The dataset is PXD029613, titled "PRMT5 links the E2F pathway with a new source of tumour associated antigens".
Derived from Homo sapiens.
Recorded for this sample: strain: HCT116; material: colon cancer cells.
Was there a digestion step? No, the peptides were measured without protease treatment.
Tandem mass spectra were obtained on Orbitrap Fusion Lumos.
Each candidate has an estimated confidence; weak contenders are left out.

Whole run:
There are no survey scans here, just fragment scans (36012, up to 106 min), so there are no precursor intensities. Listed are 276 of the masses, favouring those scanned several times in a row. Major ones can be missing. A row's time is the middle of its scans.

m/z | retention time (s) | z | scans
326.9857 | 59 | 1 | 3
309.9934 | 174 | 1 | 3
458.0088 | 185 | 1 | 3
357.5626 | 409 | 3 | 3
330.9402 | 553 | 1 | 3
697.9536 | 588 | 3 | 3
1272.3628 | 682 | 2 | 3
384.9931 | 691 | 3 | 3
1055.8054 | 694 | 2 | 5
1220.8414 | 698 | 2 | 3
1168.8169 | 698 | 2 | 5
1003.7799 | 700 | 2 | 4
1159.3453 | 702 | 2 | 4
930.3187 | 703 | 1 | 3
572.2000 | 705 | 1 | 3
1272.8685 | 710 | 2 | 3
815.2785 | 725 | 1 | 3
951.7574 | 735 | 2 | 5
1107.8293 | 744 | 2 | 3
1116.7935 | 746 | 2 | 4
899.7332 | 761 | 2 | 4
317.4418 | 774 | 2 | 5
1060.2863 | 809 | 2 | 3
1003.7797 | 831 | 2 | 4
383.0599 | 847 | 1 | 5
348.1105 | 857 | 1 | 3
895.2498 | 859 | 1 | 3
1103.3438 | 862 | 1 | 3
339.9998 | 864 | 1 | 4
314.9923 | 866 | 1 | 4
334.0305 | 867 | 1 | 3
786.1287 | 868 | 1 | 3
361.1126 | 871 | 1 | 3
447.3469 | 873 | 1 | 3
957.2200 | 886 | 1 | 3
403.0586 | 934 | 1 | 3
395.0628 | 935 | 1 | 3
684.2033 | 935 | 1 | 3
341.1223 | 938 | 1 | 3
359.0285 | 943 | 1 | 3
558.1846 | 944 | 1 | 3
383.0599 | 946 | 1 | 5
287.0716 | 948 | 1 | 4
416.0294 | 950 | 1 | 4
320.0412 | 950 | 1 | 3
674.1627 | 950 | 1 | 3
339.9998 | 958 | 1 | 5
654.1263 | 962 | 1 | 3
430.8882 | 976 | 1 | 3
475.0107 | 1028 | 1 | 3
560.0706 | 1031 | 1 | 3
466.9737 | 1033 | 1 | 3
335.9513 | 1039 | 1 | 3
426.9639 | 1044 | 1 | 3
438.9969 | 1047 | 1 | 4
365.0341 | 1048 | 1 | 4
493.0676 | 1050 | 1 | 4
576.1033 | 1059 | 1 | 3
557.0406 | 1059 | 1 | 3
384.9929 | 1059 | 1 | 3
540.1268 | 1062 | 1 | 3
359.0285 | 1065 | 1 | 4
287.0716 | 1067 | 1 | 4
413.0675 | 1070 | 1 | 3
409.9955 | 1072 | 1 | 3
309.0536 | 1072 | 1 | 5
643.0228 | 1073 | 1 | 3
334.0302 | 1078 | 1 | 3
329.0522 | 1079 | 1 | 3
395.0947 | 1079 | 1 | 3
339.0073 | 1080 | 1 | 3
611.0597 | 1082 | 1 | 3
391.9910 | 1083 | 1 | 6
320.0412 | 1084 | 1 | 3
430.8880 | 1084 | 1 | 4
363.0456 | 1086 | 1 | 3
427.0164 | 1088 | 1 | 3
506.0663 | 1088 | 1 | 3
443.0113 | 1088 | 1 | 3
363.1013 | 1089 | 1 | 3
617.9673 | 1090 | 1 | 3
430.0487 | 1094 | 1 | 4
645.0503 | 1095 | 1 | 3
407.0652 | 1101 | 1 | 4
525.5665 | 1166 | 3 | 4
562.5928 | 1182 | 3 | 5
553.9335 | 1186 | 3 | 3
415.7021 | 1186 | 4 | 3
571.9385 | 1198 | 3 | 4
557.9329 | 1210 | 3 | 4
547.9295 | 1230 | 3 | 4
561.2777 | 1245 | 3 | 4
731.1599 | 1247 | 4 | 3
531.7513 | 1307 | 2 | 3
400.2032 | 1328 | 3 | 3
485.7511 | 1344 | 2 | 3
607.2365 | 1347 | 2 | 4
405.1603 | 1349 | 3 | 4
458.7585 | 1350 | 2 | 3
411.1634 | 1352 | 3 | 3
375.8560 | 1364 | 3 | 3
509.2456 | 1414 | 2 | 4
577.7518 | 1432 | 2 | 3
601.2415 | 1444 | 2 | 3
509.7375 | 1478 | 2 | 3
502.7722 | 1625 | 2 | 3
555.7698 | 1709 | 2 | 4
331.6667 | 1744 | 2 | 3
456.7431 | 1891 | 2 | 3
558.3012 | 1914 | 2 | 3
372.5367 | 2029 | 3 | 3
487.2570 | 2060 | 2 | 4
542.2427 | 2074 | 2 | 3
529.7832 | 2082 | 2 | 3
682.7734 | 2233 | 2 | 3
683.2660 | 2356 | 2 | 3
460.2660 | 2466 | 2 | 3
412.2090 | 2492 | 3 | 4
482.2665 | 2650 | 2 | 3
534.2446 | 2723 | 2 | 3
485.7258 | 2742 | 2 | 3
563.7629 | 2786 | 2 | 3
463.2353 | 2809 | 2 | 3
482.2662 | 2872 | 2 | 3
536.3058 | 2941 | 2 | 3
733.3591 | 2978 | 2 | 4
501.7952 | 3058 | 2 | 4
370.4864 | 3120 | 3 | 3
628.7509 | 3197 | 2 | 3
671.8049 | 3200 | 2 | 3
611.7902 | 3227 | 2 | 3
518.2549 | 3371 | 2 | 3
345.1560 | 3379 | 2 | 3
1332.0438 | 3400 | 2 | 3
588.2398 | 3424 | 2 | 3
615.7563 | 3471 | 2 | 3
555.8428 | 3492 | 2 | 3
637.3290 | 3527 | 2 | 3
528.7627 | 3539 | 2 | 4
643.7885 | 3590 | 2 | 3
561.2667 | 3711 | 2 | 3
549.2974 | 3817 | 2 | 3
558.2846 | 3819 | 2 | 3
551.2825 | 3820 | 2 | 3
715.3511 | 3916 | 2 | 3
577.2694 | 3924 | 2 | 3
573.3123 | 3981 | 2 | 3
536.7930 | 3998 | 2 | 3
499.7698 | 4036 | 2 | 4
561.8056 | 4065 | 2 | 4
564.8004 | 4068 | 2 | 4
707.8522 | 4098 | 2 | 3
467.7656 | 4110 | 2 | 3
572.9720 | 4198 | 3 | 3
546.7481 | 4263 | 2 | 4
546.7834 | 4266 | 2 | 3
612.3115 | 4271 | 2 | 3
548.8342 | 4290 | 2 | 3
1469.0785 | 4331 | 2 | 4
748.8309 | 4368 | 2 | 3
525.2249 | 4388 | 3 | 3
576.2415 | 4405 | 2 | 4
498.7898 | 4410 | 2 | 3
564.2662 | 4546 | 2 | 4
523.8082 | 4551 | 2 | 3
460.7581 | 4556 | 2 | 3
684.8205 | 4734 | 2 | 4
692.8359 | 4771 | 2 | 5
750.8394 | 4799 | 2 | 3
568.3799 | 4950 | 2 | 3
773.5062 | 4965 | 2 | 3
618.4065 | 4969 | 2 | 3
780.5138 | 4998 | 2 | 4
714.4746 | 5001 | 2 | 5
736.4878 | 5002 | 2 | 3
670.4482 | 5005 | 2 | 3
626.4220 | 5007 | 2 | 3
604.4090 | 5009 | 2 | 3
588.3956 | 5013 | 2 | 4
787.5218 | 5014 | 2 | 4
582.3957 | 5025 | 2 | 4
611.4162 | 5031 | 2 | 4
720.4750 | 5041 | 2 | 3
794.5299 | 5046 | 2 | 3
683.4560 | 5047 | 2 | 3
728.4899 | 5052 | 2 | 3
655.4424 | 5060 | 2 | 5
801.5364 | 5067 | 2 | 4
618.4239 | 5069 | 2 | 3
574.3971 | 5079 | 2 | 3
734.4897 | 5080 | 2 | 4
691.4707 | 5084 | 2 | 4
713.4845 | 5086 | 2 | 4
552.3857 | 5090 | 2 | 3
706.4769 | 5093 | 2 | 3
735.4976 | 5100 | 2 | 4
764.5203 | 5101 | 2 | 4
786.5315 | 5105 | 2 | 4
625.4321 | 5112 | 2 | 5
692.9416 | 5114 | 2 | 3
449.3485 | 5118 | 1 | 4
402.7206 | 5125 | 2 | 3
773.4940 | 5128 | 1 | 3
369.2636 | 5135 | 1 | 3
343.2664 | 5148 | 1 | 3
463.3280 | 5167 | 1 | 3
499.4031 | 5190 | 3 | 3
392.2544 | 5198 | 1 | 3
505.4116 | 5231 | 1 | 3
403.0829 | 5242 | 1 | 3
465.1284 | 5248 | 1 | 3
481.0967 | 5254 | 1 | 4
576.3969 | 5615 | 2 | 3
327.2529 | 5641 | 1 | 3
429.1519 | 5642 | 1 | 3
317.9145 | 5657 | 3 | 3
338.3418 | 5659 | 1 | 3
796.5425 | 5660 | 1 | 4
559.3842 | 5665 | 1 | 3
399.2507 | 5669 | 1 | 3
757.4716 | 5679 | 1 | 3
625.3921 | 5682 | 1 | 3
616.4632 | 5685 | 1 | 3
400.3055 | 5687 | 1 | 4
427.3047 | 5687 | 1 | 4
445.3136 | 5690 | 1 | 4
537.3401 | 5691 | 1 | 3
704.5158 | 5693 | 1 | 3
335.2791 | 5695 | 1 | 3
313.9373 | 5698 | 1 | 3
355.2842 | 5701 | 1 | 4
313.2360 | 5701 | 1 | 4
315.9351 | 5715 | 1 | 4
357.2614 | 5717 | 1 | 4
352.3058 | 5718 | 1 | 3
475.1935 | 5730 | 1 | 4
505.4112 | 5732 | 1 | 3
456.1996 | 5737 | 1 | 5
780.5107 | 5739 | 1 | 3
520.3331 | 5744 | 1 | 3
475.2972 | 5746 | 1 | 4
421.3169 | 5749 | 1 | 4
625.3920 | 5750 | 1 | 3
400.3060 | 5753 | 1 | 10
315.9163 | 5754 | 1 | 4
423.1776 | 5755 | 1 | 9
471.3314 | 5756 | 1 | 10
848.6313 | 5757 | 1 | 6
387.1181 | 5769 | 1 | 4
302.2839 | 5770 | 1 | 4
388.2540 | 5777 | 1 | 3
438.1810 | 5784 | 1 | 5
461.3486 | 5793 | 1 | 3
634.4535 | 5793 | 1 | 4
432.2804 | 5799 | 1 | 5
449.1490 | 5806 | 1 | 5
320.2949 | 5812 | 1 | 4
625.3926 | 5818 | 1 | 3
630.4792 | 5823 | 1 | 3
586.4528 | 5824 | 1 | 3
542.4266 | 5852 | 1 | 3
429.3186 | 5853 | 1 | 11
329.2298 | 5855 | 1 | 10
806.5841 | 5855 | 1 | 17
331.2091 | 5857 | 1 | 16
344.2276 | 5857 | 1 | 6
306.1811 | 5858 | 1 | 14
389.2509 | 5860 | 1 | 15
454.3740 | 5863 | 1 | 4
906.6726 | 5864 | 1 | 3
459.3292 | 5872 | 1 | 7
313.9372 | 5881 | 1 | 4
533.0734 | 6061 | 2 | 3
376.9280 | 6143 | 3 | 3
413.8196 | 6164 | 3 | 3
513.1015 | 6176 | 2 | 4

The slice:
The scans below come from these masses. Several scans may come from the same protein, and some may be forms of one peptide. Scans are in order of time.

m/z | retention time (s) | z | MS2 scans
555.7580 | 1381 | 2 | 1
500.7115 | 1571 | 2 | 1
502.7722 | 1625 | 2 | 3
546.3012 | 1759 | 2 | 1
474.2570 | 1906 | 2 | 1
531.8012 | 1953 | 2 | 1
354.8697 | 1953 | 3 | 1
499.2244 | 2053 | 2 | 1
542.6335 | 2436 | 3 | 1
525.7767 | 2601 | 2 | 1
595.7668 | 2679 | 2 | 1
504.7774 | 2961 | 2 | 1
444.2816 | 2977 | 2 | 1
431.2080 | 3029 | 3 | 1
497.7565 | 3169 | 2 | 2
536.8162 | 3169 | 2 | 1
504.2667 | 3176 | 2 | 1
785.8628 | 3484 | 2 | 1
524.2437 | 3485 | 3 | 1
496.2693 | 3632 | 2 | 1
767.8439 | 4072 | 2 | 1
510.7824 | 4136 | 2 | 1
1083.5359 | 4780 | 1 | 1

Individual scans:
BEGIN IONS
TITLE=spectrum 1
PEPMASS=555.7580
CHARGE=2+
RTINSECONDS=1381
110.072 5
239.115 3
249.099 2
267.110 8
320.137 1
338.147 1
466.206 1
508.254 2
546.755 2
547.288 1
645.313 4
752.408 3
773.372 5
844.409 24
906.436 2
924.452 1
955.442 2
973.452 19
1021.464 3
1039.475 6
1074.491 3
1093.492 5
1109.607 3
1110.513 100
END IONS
First choice: HEAQHFRDA (99%)
Protein: Zinc finger protein Rlf (RLF, Q13129)
Assigned peaks: 1110.513 (prec), 844.409 (y7), 973.452 (y8), 267.110 (b2), 110.072 (Imm-H), 773.372 (y6), 645.313 (y5), 1021.464 (b8), 239.115 (a2), 955.442 (y8-18), 508.254 (y4), 249.099 (b2-18), 546.755 (prec-18^2+), 906.436 (b7), 466.206 (b4), 320.137 (b3-18), 338.147 (b3)

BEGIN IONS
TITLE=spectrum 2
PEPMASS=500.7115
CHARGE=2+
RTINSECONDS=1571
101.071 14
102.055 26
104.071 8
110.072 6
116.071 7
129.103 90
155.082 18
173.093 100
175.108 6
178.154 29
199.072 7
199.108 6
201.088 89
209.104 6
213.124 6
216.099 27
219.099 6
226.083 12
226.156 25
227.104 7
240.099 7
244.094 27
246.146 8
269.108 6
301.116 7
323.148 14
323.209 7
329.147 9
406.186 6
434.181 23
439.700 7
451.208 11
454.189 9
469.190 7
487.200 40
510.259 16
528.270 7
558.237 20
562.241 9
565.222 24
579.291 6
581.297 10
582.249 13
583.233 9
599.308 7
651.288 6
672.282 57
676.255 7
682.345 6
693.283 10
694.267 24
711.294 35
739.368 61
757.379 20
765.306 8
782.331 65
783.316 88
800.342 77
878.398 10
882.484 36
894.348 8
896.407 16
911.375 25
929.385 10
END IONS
First choice: AEQNAHMEA (99%)
Protein: Putative ribosome-binding factor A, mitochondrial (RBFA, Q8N0V3)
Assigned peaks: 173.093 (a2), 201.088 (b2), 783.316 (y7-17), 800.342 (y7), 782.331 (b7), 672.282 (y6), 487.200 (y4), 102.055 (Imm-E), 911.375 (b8), 558.237 (y5), 101.071 (Imm-Q), 323.148 (internal NAH), 451.208 (internal QNAH), 929.385 (y8), 329.147 (b3), 454.189 (internal NAHM), 894.348 (b8-17), 765.306 (b7-17), 469.190 (y4-18), 269.108 (internal HM), 110.072 (Imm-H), 651.288 (b6), 209.104 (internal AH), 219.099 (y2)

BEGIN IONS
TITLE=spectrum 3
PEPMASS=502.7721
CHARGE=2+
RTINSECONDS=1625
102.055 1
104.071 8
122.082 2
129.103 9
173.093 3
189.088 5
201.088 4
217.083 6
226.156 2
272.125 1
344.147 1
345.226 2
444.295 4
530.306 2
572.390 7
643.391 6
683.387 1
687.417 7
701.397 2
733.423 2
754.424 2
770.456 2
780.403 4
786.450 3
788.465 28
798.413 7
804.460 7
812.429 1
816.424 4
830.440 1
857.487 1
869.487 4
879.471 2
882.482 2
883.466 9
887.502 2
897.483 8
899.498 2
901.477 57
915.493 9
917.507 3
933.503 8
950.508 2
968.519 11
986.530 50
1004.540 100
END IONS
First choice: SETDKVVRA (95%)
Protein: Splicing regulator ARVCF (ARVCF, O00192)
Assigned peaks: 1004.540 (prec), 788.465 (y7), 915.493 (b8), 897.483 (b8-18), 687.417 (y6), 572.390 (y5), 217.083 (b2), 189.088 (a2), 444.295 (y4), 917.507 (y8), 887.502 (a8), 345.226 (y3), 770.456 (y7-18), 899.498 (y8-18), 272.125 (b5-18^2+), 102.055 (Imm-E)

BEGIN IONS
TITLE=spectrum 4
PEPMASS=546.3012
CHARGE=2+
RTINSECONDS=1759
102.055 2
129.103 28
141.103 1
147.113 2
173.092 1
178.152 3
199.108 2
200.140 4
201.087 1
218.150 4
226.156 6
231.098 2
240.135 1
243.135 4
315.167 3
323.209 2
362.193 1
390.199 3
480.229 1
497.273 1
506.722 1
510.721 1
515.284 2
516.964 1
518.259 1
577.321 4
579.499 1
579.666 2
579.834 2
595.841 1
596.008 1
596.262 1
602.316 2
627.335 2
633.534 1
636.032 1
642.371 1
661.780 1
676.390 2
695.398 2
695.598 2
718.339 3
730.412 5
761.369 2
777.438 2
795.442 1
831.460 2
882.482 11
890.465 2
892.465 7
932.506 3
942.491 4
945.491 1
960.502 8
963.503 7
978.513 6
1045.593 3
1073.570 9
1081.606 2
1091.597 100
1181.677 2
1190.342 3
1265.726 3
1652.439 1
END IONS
First choice: KADTVSKTEL (99%)
Protein: Septin-10 (SEPTIN10, Q9P0V9)
Assigned peaks: 1091.597 (prec), 960.502 (b9), 963.503 (y9), 892.465 (y8), 730.412 (b7), 942.491 (b9-18), 243.135 (y2-18), 577.321 (y5), 200.140 (b2), 315.167 (b3), 932.506 (a9), 515.284 (b5), 676.390 (y6), 831.460 (b8), 102.055 (Imm-E), 777.438 (y7), 602.316 (b6), 497.273 (b5-18), 362.193 (y3), 945.491 (y9-18)

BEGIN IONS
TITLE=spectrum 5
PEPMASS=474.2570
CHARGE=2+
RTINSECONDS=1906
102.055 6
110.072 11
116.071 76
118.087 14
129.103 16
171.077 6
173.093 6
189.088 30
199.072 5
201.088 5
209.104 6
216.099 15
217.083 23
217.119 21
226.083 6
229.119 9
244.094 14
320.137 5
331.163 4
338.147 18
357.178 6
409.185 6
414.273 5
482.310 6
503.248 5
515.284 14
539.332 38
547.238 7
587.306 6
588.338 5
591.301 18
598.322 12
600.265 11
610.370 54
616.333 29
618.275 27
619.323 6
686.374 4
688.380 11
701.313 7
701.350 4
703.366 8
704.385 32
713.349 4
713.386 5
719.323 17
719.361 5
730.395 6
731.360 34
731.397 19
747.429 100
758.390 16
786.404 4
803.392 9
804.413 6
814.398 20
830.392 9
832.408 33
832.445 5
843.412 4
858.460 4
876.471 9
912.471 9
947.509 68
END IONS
First choice: AEHAGPRLP (99%)
Protein: Maestro heat-like repeat-containing protein family member 1 (MROH1, Q8NDA8)
Assigned peaks: 747.429 (y7), 116.071 (y1), 947.509 (prec), 610.370 (y6), 539.332 (y5), 338.147 (b3), 110.072 (Imm-H), 876.471 (y8), 102.055 (Imm-E), 173.093 (a2), 409.185 (b4), 482.310 (y4), 730.395 (y7-17), 719.361 (b7), 201.088 (b2), 832.445 (b8), 320.137 (b3-18), 858.460 (y8-18), 701.350 (b7-18)

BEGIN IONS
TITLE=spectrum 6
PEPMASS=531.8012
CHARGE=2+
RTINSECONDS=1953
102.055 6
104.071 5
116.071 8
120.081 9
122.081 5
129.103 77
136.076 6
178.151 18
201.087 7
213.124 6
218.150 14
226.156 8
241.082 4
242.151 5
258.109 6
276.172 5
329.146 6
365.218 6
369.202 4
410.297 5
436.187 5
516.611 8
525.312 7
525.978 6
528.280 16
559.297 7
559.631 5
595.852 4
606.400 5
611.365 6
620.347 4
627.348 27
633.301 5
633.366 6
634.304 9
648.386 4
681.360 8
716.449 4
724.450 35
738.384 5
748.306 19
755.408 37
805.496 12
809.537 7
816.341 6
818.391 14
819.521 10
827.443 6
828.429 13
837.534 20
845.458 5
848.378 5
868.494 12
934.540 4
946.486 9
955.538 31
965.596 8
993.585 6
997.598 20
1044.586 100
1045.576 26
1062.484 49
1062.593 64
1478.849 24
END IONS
First choice: QEAQKIFKA (90%)
Protein: AP-2 complex subunit alpha-1 (AP2A1, O95782)
Assigned peaks: 1062.593 (prec), 955.538 (b8-18), 218.150 (y2), 828.429 (b7-17), 805.496 (y7), 120.081 (Imm-F), 681.360 (b6-17), 365.218 (y3), 329.146 (b3), 258.109 (b2), 827.443 (b7-18), 102.055 (Imm-E), 845.458 (b7), 606.400 (y5), 934.540 (y8), 241.082 (b2-17)

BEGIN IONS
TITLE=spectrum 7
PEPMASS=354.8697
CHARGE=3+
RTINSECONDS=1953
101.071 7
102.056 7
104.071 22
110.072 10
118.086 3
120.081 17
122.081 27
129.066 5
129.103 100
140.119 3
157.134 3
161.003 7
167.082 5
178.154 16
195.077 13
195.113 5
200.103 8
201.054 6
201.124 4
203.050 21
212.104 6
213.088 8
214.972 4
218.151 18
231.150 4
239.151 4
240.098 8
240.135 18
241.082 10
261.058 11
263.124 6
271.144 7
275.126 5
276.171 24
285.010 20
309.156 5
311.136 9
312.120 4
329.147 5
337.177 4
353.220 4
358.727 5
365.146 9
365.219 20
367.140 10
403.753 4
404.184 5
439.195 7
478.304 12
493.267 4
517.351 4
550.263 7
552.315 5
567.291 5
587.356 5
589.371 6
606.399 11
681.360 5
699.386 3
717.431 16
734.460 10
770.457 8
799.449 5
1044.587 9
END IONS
The same neutral mass as scan 6, in a different charge state and at about the same time. Recurring here: scan 6's b3, y2, y3 and y5.
First choice: QEAQKIFKA (99%)
Protein: AP-2 complex subunit alpha-1 (AP2A1, O95782)
Assigned peaks: 365.219 (y3), 218.151 (y2), 120.081 (Imm-F), 717.431 (y6-17), 478.304 (y4), 606.399 (y5), 241.082 (b2-17), 734.460 (y6), 311.136 (b3-18), 240.098 (b2-18), 439.195 (b4-18), 102.056 (Imm-E), 101.071 (a1), 589.371 (y5-17), 329.147 (b3), 681.360 (b6-17), 567.291 (b5-18), 312.120 (b3-17), 517.351 (internal KIFK), 201.124 (y2-17)

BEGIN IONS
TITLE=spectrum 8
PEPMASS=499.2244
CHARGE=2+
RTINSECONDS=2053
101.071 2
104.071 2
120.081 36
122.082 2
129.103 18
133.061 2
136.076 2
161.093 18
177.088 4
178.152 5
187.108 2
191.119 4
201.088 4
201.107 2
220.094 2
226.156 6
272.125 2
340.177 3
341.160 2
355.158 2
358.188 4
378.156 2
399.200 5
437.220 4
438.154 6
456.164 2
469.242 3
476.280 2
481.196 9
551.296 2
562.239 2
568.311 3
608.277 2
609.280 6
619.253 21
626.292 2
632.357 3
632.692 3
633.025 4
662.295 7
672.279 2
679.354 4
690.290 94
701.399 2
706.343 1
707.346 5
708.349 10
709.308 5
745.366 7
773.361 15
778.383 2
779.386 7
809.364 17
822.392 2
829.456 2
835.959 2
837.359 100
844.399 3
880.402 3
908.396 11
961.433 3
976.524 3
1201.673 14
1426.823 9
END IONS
First choice: REM[Oxidation]GEAFAA (85%)
Protein: AP-2 complex subunit alpha-1 (AP2A1, O95782)
Assigned peaks: 837.359 (b7), 690.290 (b6), 120.081 (Imm-F), 619.253 (b5), 161.093 (y2), 809.364 (a7), 773.361 (b7-64), 908.396 (b8), 662.295 (a6), 201.088 (internal EA), 844.399 (b8-64), 880.402 (a8), 672.279 (b6-18), 626.292 (b6-64)

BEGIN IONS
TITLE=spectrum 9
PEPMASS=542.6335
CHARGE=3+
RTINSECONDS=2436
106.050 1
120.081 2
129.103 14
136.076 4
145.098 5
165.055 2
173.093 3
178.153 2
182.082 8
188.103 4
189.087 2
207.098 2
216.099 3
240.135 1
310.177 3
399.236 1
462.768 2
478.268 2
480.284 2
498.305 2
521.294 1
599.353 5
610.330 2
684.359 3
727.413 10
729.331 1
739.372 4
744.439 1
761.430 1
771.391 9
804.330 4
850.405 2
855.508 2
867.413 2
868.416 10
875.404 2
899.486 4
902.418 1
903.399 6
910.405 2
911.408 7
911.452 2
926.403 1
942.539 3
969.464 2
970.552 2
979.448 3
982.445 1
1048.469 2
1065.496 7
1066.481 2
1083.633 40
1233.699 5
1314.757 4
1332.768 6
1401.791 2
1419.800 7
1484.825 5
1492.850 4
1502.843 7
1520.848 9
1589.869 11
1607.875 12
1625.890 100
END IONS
First choice: unassigned

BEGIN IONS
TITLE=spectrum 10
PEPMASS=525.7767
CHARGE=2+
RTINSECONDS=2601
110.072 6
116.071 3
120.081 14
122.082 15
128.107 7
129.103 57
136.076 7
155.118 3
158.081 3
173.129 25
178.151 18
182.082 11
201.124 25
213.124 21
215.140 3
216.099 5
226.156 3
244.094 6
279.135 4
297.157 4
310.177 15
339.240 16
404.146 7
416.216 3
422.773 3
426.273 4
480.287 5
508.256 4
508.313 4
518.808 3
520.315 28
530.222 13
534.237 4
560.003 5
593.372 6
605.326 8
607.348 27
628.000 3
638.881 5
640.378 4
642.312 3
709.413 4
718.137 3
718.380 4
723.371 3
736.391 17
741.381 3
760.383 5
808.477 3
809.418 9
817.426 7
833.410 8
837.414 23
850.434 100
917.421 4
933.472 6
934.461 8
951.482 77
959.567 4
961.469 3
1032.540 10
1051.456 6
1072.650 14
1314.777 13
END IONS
First choice: VTNESPLKY (99%)
Protein: Ubiquitin-protein ligase E3A (UBE3A, Q05086)
Assigned peaks: 850.434 (y7), 951.482 (y8), 520.315 (y4), 607.348 (y5), 201.124 (b2), 173.129 (a2), 736.391 (y6), 339.240 (internal PLK), 310.177 (y2), 182.082 (y1), 833.410 (y7-17), 934.461 (y8-17), 136.076 (Imm-Y), 933.472 (y8-18), 244.094 (internal NE), 216.099 (internal TN), 297.157 (b3-18), 426.273 (internal SPLK), 718.380 (y6-18), 723.371 (b7-18), 741.381 (b7)

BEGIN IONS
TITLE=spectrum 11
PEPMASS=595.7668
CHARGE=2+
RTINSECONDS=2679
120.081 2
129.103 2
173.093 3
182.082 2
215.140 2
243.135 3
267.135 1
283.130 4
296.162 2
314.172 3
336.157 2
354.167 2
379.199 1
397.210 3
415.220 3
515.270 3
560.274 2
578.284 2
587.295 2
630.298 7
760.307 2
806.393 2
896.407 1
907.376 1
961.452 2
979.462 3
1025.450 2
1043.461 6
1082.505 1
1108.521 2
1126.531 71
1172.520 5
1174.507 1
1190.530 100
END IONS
First choice: RRSDDM[Oxidation]FTF (90%)
Protein: E3 SUMO-protein ligase RanBP2 (RANBP2, P49792)
Assigned peaks: 1190.530 (prec), 630.298 (b5), 515.270 (b4), 1025.450 (b8), 760.307 (b6-17), 961.452 (b8-64), 120.081 (Imm-F), 267.135 (y2), 907.376 (b7-17)

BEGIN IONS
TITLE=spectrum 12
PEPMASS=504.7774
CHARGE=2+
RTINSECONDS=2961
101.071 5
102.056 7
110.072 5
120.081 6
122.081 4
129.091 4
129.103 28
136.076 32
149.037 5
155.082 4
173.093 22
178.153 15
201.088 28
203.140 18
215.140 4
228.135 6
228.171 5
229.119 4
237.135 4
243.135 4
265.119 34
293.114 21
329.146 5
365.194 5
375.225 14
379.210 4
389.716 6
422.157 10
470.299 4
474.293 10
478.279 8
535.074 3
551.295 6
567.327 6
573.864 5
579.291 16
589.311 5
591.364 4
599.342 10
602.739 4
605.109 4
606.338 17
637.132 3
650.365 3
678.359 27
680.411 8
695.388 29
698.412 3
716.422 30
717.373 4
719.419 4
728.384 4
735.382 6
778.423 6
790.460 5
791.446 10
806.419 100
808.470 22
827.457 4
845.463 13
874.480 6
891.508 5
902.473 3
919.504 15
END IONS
First choice: AEQLHVQLA (99%)
Protein: Outer dense fiber protein 2 (ODF2, Q5BJF6)
Assigned peaks: 806.419 (b7), 201.088 (b2), 678.359 (b6), 173.093 (a2), 808.470 (y7), 203.140 (y2), 579.291 (b5), 919.504 (b8), 791.446 (y7-17), 478.279 (internal QLHV), 680.411 (y6), 102.056 (Imm-E), 567.327 (y5), 778.423 (a7), 551.295 (a5), 329.146 (b3), 110.072 (Imm-H), 101.071 (Imm-Q), 365.194 (internal HVQ), 891.508 (a8), 379.210 (internal QLH), 650.365 (a6), 902.473 (b8-17)

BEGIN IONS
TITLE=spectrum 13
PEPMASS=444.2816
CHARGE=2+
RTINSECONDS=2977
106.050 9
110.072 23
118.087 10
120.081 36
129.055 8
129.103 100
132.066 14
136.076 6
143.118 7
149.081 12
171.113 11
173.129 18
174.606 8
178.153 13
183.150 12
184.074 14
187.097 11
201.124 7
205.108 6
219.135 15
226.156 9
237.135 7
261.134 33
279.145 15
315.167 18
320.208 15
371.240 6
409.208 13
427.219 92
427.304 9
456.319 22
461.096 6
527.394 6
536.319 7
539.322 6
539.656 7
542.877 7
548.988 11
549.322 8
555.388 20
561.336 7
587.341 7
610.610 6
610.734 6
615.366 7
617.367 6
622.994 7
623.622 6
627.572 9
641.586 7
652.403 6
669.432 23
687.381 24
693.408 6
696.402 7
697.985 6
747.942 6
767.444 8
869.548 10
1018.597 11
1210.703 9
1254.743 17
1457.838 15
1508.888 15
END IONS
First choice: KLTIVNTV (90%)
Protein: Septin-10 (SEPTIN10, Q9P0V9)
Assigned peaks: 669.432 (b6), 456.319 (b4), 555.388 (b5), 315.167 (y3-18), 219.135 (y2), 118.087 (y1), 201.124 (y2-18), 527.394 (a5), 652.403 (b6-17)

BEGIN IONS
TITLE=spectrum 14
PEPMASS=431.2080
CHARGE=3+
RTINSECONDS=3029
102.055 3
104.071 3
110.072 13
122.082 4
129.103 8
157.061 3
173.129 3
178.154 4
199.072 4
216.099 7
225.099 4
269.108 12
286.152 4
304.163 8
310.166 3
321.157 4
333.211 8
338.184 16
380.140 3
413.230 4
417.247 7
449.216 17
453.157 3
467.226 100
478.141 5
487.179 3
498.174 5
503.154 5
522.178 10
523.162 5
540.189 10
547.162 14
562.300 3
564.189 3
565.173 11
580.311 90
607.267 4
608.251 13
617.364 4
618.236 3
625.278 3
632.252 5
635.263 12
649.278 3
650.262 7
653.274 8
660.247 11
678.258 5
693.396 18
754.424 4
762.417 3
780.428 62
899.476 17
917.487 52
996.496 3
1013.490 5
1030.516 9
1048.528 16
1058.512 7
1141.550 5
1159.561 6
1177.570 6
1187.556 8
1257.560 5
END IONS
First choice: NEMHSLLERY (99%)
Protein: Protein NEDD1 (NEDD1, Q8NHV4)
Assigned peaks: 467.226 (y3), 580.311 (y4), 780.428 (y6), 917.487 (y7), 693.396 (y5), 899.476 (y7-18), 449.216 (y3-18), 1048.528 (y8), 338.184 (y2), 110.072 (Imm-H), 269.108 (internal MH), 1030.516 (y8-18), 216.099 (a2), 1159.561 (y9-18), 1177.570 (y9), 286.152 (internal ER), 321.157 (y2-17), 225.099 (internal HS), 562.300 (y4-18), 102.055 (Imm-E), 762.417 (y6-18)

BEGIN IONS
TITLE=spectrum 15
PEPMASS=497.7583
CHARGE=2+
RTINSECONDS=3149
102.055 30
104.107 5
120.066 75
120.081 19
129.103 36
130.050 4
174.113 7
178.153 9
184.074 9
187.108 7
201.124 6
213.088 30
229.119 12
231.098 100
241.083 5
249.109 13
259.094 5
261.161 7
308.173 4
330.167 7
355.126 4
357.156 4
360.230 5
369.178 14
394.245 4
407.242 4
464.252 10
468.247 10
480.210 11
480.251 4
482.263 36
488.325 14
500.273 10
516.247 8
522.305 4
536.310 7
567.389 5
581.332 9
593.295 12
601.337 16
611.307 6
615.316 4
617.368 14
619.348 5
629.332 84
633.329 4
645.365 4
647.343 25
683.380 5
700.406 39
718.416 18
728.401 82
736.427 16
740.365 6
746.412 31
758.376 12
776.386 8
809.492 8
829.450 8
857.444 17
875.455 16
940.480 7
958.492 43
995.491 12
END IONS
First choice: EEKLFVET (99%)
Protein: Small ribosomal subunit protein mS23 (MRPS23, Q9Y3D9)
Assigned peaks: 231.098 (a2), 629.332 (b5-18), 728.401 (b6-18), 120.066 (y1), 482.263 (b4-18), 746.412 (b6), 102.055 (a1), 647.343 (b5), 120.081 (Imm-F), 718.416 (y6-18), 857.444 (b7-18), 875.455 (b7), 736.427 (y6), 369.178 (b3-18), 488.325 (internal KLFV), 249.109 (y2), 229.119 (internal VE), 500.273 (b4), 330.167 (y3-18), 261.161 (internal LF), 201.124 (internal VE-28), 241.083 (b2-18), 360.230 (internal LFV), 259.094 (b2), 619.348 (a5)

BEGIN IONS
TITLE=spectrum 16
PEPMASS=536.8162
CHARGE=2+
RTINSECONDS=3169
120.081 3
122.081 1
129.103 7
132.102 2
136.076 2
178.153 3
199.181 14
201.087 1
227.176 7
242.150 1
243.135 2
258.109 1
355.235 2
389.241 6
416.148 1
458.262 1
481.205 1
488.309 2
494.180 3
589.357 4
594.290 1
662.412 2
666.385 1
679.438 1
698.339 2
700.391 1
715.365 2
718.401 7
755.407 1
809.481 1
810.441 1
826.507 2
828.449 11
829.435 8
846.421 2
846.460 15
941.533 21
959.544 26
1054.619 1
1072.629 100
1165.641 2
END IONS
First choice: ILQETVKEL (99%)
Protein: Hexokinase HKDC1 (HKDC1, Q2TB90)
Assigned peaks: 1072.629 (prec), 959.544 (y8), 941.533 (b8), 846.460 (y7), 199.181 (a2), 828.449 (y7-18), 829.435 (y7-17), 718.401 (y6), 227.176 (b2), 389.241 (y3), 589.357 (y5), 243.135 (y2-18), 132.102 (y1), 355.235 (b3), 488.309 (y4), 700.391 (y6-18), 258.109 (internal QE), 666.385 (b6-18), 458.262 (internal ETVK), 242.150 (internal LQ)

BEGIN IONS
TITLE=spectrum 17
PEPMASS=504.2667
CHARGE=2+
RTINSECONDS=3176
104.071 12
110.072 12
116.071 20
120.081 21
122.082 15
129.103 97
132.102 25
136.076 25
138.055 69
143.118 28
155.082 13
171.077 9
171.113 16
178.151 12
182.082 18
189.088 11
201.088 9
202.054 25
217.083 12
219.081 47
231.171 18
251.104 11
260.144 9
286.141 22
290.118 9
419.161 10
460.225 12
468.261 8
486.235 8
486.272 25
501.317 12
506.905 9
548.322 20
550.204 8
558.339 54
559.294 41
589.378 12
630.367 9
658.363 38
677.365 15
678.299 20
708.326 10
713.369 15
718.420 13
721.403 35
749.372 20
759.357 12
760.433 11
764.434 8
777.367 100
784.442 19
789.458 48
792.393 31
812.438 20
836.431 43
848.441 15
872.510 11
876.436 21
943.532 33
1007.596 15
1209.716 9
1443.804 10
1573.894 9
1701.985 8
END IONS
First choice: AM[Oxidation]AEMKVVL (99%)
Protein: Cytochrome P450 4F2 (CYP4F2, P78329) (or a close relative)
Assigned peaks: 777.367 (b7), 789.458 (y7), 219.081 (b2), 132.102 (y1), 876.436 (b8), 812.438 (b8-64), 678.299 (b6), 749.372 (a7), 231.171 (y2), 713.369 (b7-64), 848.441 (a8), 155.082 (b2-64), 718.420 (y6), 460.225 (internal AEMK), 759.357 (b7-18), 589.378 (y5), 419.161 (b4), 290.118 (b3), 550.204 (b5)

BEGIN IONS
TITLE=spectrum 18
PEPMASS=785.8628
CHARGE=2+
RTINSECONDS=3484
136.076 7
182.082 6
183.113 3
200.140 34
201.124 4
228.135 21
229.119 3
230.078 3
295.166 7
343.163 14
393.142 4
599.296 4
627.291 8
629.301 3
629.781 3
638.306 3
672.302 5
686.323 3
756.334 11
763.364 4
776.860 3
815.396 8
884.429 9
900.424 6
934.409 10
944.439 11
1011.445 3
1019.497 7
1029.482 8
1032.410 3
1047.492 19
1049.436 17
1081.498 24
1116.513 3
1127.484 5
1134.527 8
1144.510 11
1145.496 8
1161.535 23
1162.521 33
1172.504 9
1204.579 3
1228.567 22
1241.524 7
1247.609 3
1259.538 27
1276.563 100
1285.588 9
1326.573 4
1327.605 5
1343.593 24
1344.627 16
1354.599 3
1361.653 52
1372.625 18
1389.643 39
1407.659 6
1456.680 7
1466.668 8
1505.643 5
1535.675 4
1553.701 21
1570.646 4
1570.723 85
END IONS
First choice: NLDFHEKYNDLY (99%)
Protein: Prolyl 3-hydroxylase OGFOD1 (OGFOD1, Q8N543)
Assigned peaks: 1276.563 (b10), 1570.723 (prec), 1361.653 (a11), 1389.643 (b11), 200.140 (a2), 1259.538 (b10-17), 1081.498 (y8), 1343.593 (y10), 1161.535 (b9), 1228.567 (y9), 228.135 (b2), 1047.492 (b8), 1372.625 (b11-17), 343.163 (b3), 944.439 (y7), 756.334 (b6), 1144.510 (b9-17), 884.429 (b7), 1029.482 (b8-18), 627.291 (b5), 815.396 (y6), 295.166 (y2), 1456.680 (y11), 1019.497 (a8), 136.076 (Imm-Y), 182.082 (y1), 672.302 (y10^2+), 599.296 (a5), 201.124 (internal LD-28), 1326.573 (y10-17), 393.142 (internal YND), 776.860 (prec-18^2+), 229.119 (internal LD), 230.078 (internal ND), 629.781 (b10-18^2+), 686.323 (b11-18^2+)

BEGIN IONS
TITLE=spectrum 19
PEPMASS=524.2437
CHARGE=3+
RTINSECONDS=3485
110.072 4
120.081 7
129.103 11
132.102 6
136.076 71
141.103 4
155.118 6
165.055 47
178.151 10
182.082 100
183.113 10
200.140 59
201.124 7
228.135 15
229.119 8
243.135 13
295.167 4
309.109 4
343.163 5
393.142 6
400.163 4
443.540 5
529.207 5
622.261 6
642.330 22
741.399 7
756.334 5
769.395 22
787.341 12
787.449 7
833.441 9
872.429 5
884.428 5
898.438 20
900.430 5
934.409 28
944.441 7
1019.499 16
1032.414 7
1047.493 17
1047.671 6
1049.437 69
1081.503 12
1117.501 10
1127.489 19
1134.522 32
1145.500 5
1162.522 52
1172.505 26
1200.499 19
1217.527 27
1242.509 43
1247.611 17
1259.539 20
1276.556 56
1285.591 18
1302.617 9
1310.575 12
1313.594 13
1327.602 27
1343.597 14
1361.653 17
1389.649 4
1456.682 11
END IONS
Same neutral mass as scan 18, in a different charge state and at about the same time. Shared peaks include scan 18's b10, b11, y1, y2, y7, y8, y10 and y11.
First choice: NLDFHEKYNDLY (99%)
Protein: Prolyl 3-hydroxylase OGFOD1 (OGFOD1, Q8N543)
Assigned peaks: 182.082 (y1), 136.076 (Imm-Y), 200.140 (a2), 1276.556 (b10), 1259.539 (b10-17), 1361.653 (a11), 1047.493 (b8), 1019.499 (a8), 228.135 (b2), 1343.597 (y10), 1081.503 (y8), 1456.682 (y11), 120.081 (Imm-F), 944.441 (y7), 393.142 (internal YND), 529.207 (internal DFHE), 343.163 (b3), 756.334 (b6), 884.428 (b7), 295.167 (y2), 110.072 (Imm-H), 1389.649 (b11), 400.163 (internal DFH)

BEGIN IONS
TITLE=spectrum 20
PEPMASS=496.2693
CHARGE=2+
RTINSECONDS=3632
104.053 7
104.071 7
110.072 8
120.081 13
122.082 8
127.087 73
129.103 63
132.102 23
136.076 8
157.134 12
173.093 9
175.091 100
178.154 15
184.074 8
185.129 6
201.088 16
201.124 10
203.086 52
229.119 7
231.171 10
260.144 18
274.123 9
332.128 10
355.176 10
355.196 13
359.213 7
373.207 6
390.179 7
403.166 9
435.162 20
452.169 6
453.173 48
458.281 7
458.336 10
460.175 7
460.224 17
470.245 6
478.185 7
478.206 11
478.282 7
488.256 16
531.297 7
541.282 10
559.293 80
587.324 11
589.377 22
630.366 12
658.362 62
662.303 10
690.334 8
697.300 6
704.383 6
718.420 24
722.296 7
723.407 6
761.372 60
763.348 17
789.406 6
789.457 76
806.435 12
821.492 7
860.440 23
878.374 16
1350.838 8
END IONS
Against scan 17, this peptide measures about 15.99 Da lighter. Shared peaks include that scan's y1, y2, y5, y6 and y7. Moved by the same mass: that scan's b2 to 203.086, b3 to 274.123, b4 to 403.166, b6 to 662.303, b7 to 761.372.
First choice: AMAEMKVVL (99%)
Protein: Cytochrome P450 4F2 (CYP4F2, P78329) (or a close relative)
Assigned peaks: 175.091 (a2), 789.457 (y7), 761.372 (b7), 203.086 (b2), 718.420 (y6), 860.440 (b8), 132.102 (y1), 589.377 (y5), 460.224 (internal AEMK), 488.256 (internal EMKV), 332.128 (internal MAE), 662.303 (b6), 231.171 (y2), 458.336 (y4), 274.123 (b3), 403.166 (b4), 458.281 (internal MKVV), 104.053 (Imm-M), 359.213 (internal MKV)

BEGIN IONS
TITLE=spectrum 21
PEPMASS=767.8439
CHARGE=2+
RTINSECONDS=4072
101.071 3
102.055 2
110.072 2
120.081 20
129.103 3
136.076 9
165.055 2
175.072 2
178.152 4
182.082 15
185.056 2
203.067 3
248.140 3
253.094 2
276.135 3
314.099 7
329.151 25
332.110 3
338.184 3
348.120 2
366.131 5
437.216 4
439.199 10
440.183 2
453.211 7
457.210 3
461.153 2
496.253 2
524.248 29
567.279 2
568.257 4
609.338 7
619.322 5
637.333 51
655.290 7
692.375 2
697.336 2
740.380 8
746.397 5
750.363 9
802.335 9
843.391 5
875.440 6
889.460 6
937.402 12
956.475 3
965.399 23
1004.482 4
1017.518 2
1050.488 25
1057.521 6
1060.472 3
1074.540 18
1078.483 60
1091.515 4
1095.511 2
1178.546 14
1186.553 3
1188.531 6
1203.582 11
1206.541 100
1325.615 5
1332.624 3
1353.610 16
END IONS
First choice: DSEEGQRYIQFY (99%)
Protein: UBX domain-containing protein 7 (UBXN7, O94888)
Assigned peaks: 1206.541 (b10), 1078.483 (b9), 1050.488 (a9), 329.151 (y2), 965.399 (b8), 120.081 (Imm-F), 1074.540 (y8), 1353.610 (b11), 182.082 (y1), 1178.546 (a10), 937.402 (a8), 1203.582 (y9), 439.199 (y3-18), 802.335 (b7), 136.076 (Imm-Y), 314.099 (b3-18), 889.460 (y6), 1188.531 (b10-18), 1057.521 (y8-17), 1325.615 (a11), 1332.624 (y10), 1060.472 (b9-18), 457.210 (y3), 276.135 (internal QF), 101.071 (Imm-Q), 332.110 (b3), 1186.553 (y9-17), 248.140 (internal QF-28), 203.067 (b2), 1017.518 (y7), 102.055 (Imm-E), 185.056 (b2-18), 175.072 (a2), 461.153 (b4), 440.183 (y3-17)
Another precursor seems to contribute: YSDITIFEKQEY (2+), giving 366.131 (b3), 567.279 (y4), 843.391 (y6), 956.475 (y7)

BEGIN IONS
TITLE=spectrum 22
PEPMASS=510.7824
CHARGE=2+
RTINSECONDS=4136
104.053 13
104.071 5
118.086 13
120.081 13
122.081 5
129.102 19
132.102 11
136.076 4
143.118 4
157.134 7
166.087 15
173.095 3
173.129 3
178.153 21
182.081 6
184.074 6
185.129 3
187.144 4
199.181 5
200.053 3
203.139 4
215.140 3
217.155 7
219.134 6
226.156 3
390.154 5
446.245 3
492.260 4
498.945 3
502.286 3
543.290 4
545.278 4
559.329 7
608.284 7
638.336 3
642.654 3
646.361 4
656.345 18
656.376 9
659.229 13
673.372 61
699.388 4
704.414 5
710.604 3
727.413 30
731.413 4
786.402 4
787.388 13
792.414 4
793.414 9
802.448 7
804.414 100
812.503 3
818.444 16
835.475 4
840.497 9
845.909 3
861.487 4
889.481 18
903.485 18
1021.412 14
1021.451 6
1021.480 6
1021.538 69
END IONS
First choice: KMSVLNMVV (99%)
Protein: Pre-rRNA-processing protein TSR1 homolog (TSR1, Q2NL82)
Assigned peaks: 804.414 (b7), 673.372 (b6), 656.345 (b6-17), 903.485 (b8), 118.086 (y1), 787.388 (b7-17), 104.053 (Imm-M), 217.155 (y2), 559.329 (b5), 786.402 (b7-18), 446.245 (b4)

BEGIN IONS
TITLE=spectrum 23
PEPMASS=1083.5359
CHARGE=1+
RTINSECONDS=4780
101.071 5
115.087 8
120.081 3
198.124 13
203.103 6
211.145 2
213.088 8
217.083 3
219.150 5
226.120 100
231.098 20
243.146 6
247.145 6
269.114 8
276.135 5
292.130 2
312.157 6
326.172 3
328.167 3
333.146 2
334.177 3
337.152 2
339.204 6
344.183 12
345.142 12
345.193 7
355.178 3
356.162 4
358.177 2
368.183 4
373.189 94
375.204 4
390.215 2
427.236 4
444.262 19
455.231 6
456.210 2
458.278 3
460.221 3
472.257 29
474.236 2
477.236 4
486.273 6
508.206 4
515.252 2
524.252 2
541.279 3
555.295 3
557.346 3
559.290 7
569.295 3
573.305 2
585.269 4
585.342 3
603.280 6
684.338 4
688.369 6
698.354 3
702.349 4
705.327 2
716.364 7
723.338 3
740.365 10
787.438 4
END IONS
First choice: TELPQFVSY (99%)
Protein: Tubulin--tyrosine ligase-like protein 12 (TTLL12, Q14166)
Assigned peaks: 231.098 (b2), 344.183 (b3), 740.365 (y6), 269.114 (y2), 716.364 (b6), 688.369 (a6), 203.103 (a2), 101.071 (Imm-Q), 368.183 (y3), 723.338 (y6-17), 120.081 (Imm-F), 698.354 (b6-18), 569.295 (b5), 515.252 (y4)

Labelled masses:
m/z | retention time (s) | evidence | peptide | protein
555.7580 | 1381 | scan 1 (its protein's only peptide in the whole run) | HEAQHFRDA | RLF (rests on one peptide)
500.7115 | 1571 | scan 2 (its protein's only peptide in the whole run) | AEQNAHMEA | RBFA (rests on one peptide)
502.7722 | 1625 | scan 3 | SETDKVVRA | ARVCF
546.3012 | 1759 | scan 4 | KADTVSKTEL | SEPTIN10
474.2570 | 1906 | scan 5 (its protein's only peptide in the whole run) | AEHAGPRLP | MROH1 (rests on one peptide)
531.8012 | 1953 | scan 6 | QEAQKIFKA | AP2A1
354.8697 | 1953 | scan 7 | QEAQKIFKA | AP2A1
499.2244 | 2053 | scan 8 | REM[Oxidation]GEAFAA | AP2A1
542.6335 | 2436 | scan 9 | no label | -
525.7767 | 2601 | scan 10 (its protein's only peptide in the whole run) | VTNESPLKY | UBE3A (rests on one peptide)
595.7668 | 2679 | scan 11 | RRSDDM[Oxidation]FTF | RANBP2
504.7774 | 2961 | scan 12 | AEQLHVQLA | ODF2
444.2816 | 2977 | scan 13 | KLTIVNTV | SEPTIN10
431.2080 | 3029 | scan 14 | NEMHSLLERY | NEDD1
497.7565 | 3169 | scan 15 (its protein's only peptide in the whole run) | EEKLFVET | MRPS23 (rests on one peptide)
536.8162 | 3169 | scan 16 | ILQETVKEL | HKDC1
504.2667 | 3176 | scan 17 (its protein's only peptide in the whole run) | AM[Oxidation]AEMKVVL | CYP4F2 (or a close relative) (rests on one peptide)
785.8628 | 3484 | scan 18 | NLDFHEKYNDLY | OGFOD1
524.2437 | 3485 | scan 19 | NLDFHEKYNDLY | OGFOD1
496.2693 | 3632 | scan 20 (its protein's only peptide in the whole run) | AMAEMKVVL | CYP4F2 (or a close relative) (rests on one peptide)
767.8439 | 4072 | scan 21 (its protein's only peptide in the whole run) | DSEEGQRYIQFY | UBXN7 (rests on one peptide)
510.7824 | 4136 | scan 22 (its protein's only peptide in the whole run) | KMSVLNMVV | TSR1 (rests on one peptide)
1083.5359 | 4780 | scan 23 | TELPQFVSY | TTLL12

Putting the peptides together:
- Scans 4 and 13: 2 peptides of Septin-10 (SEPTIN10, Q9P0V9). These scans cover residues 120-127 and 209-218 of its 454 residues.
- Scans 6, 7 and 8: 2 peptides of AP-2 complex subunit alpha-1 (AP2A1, O95782). These scans cover residues 141-149 and 887-895 of its 977 residues.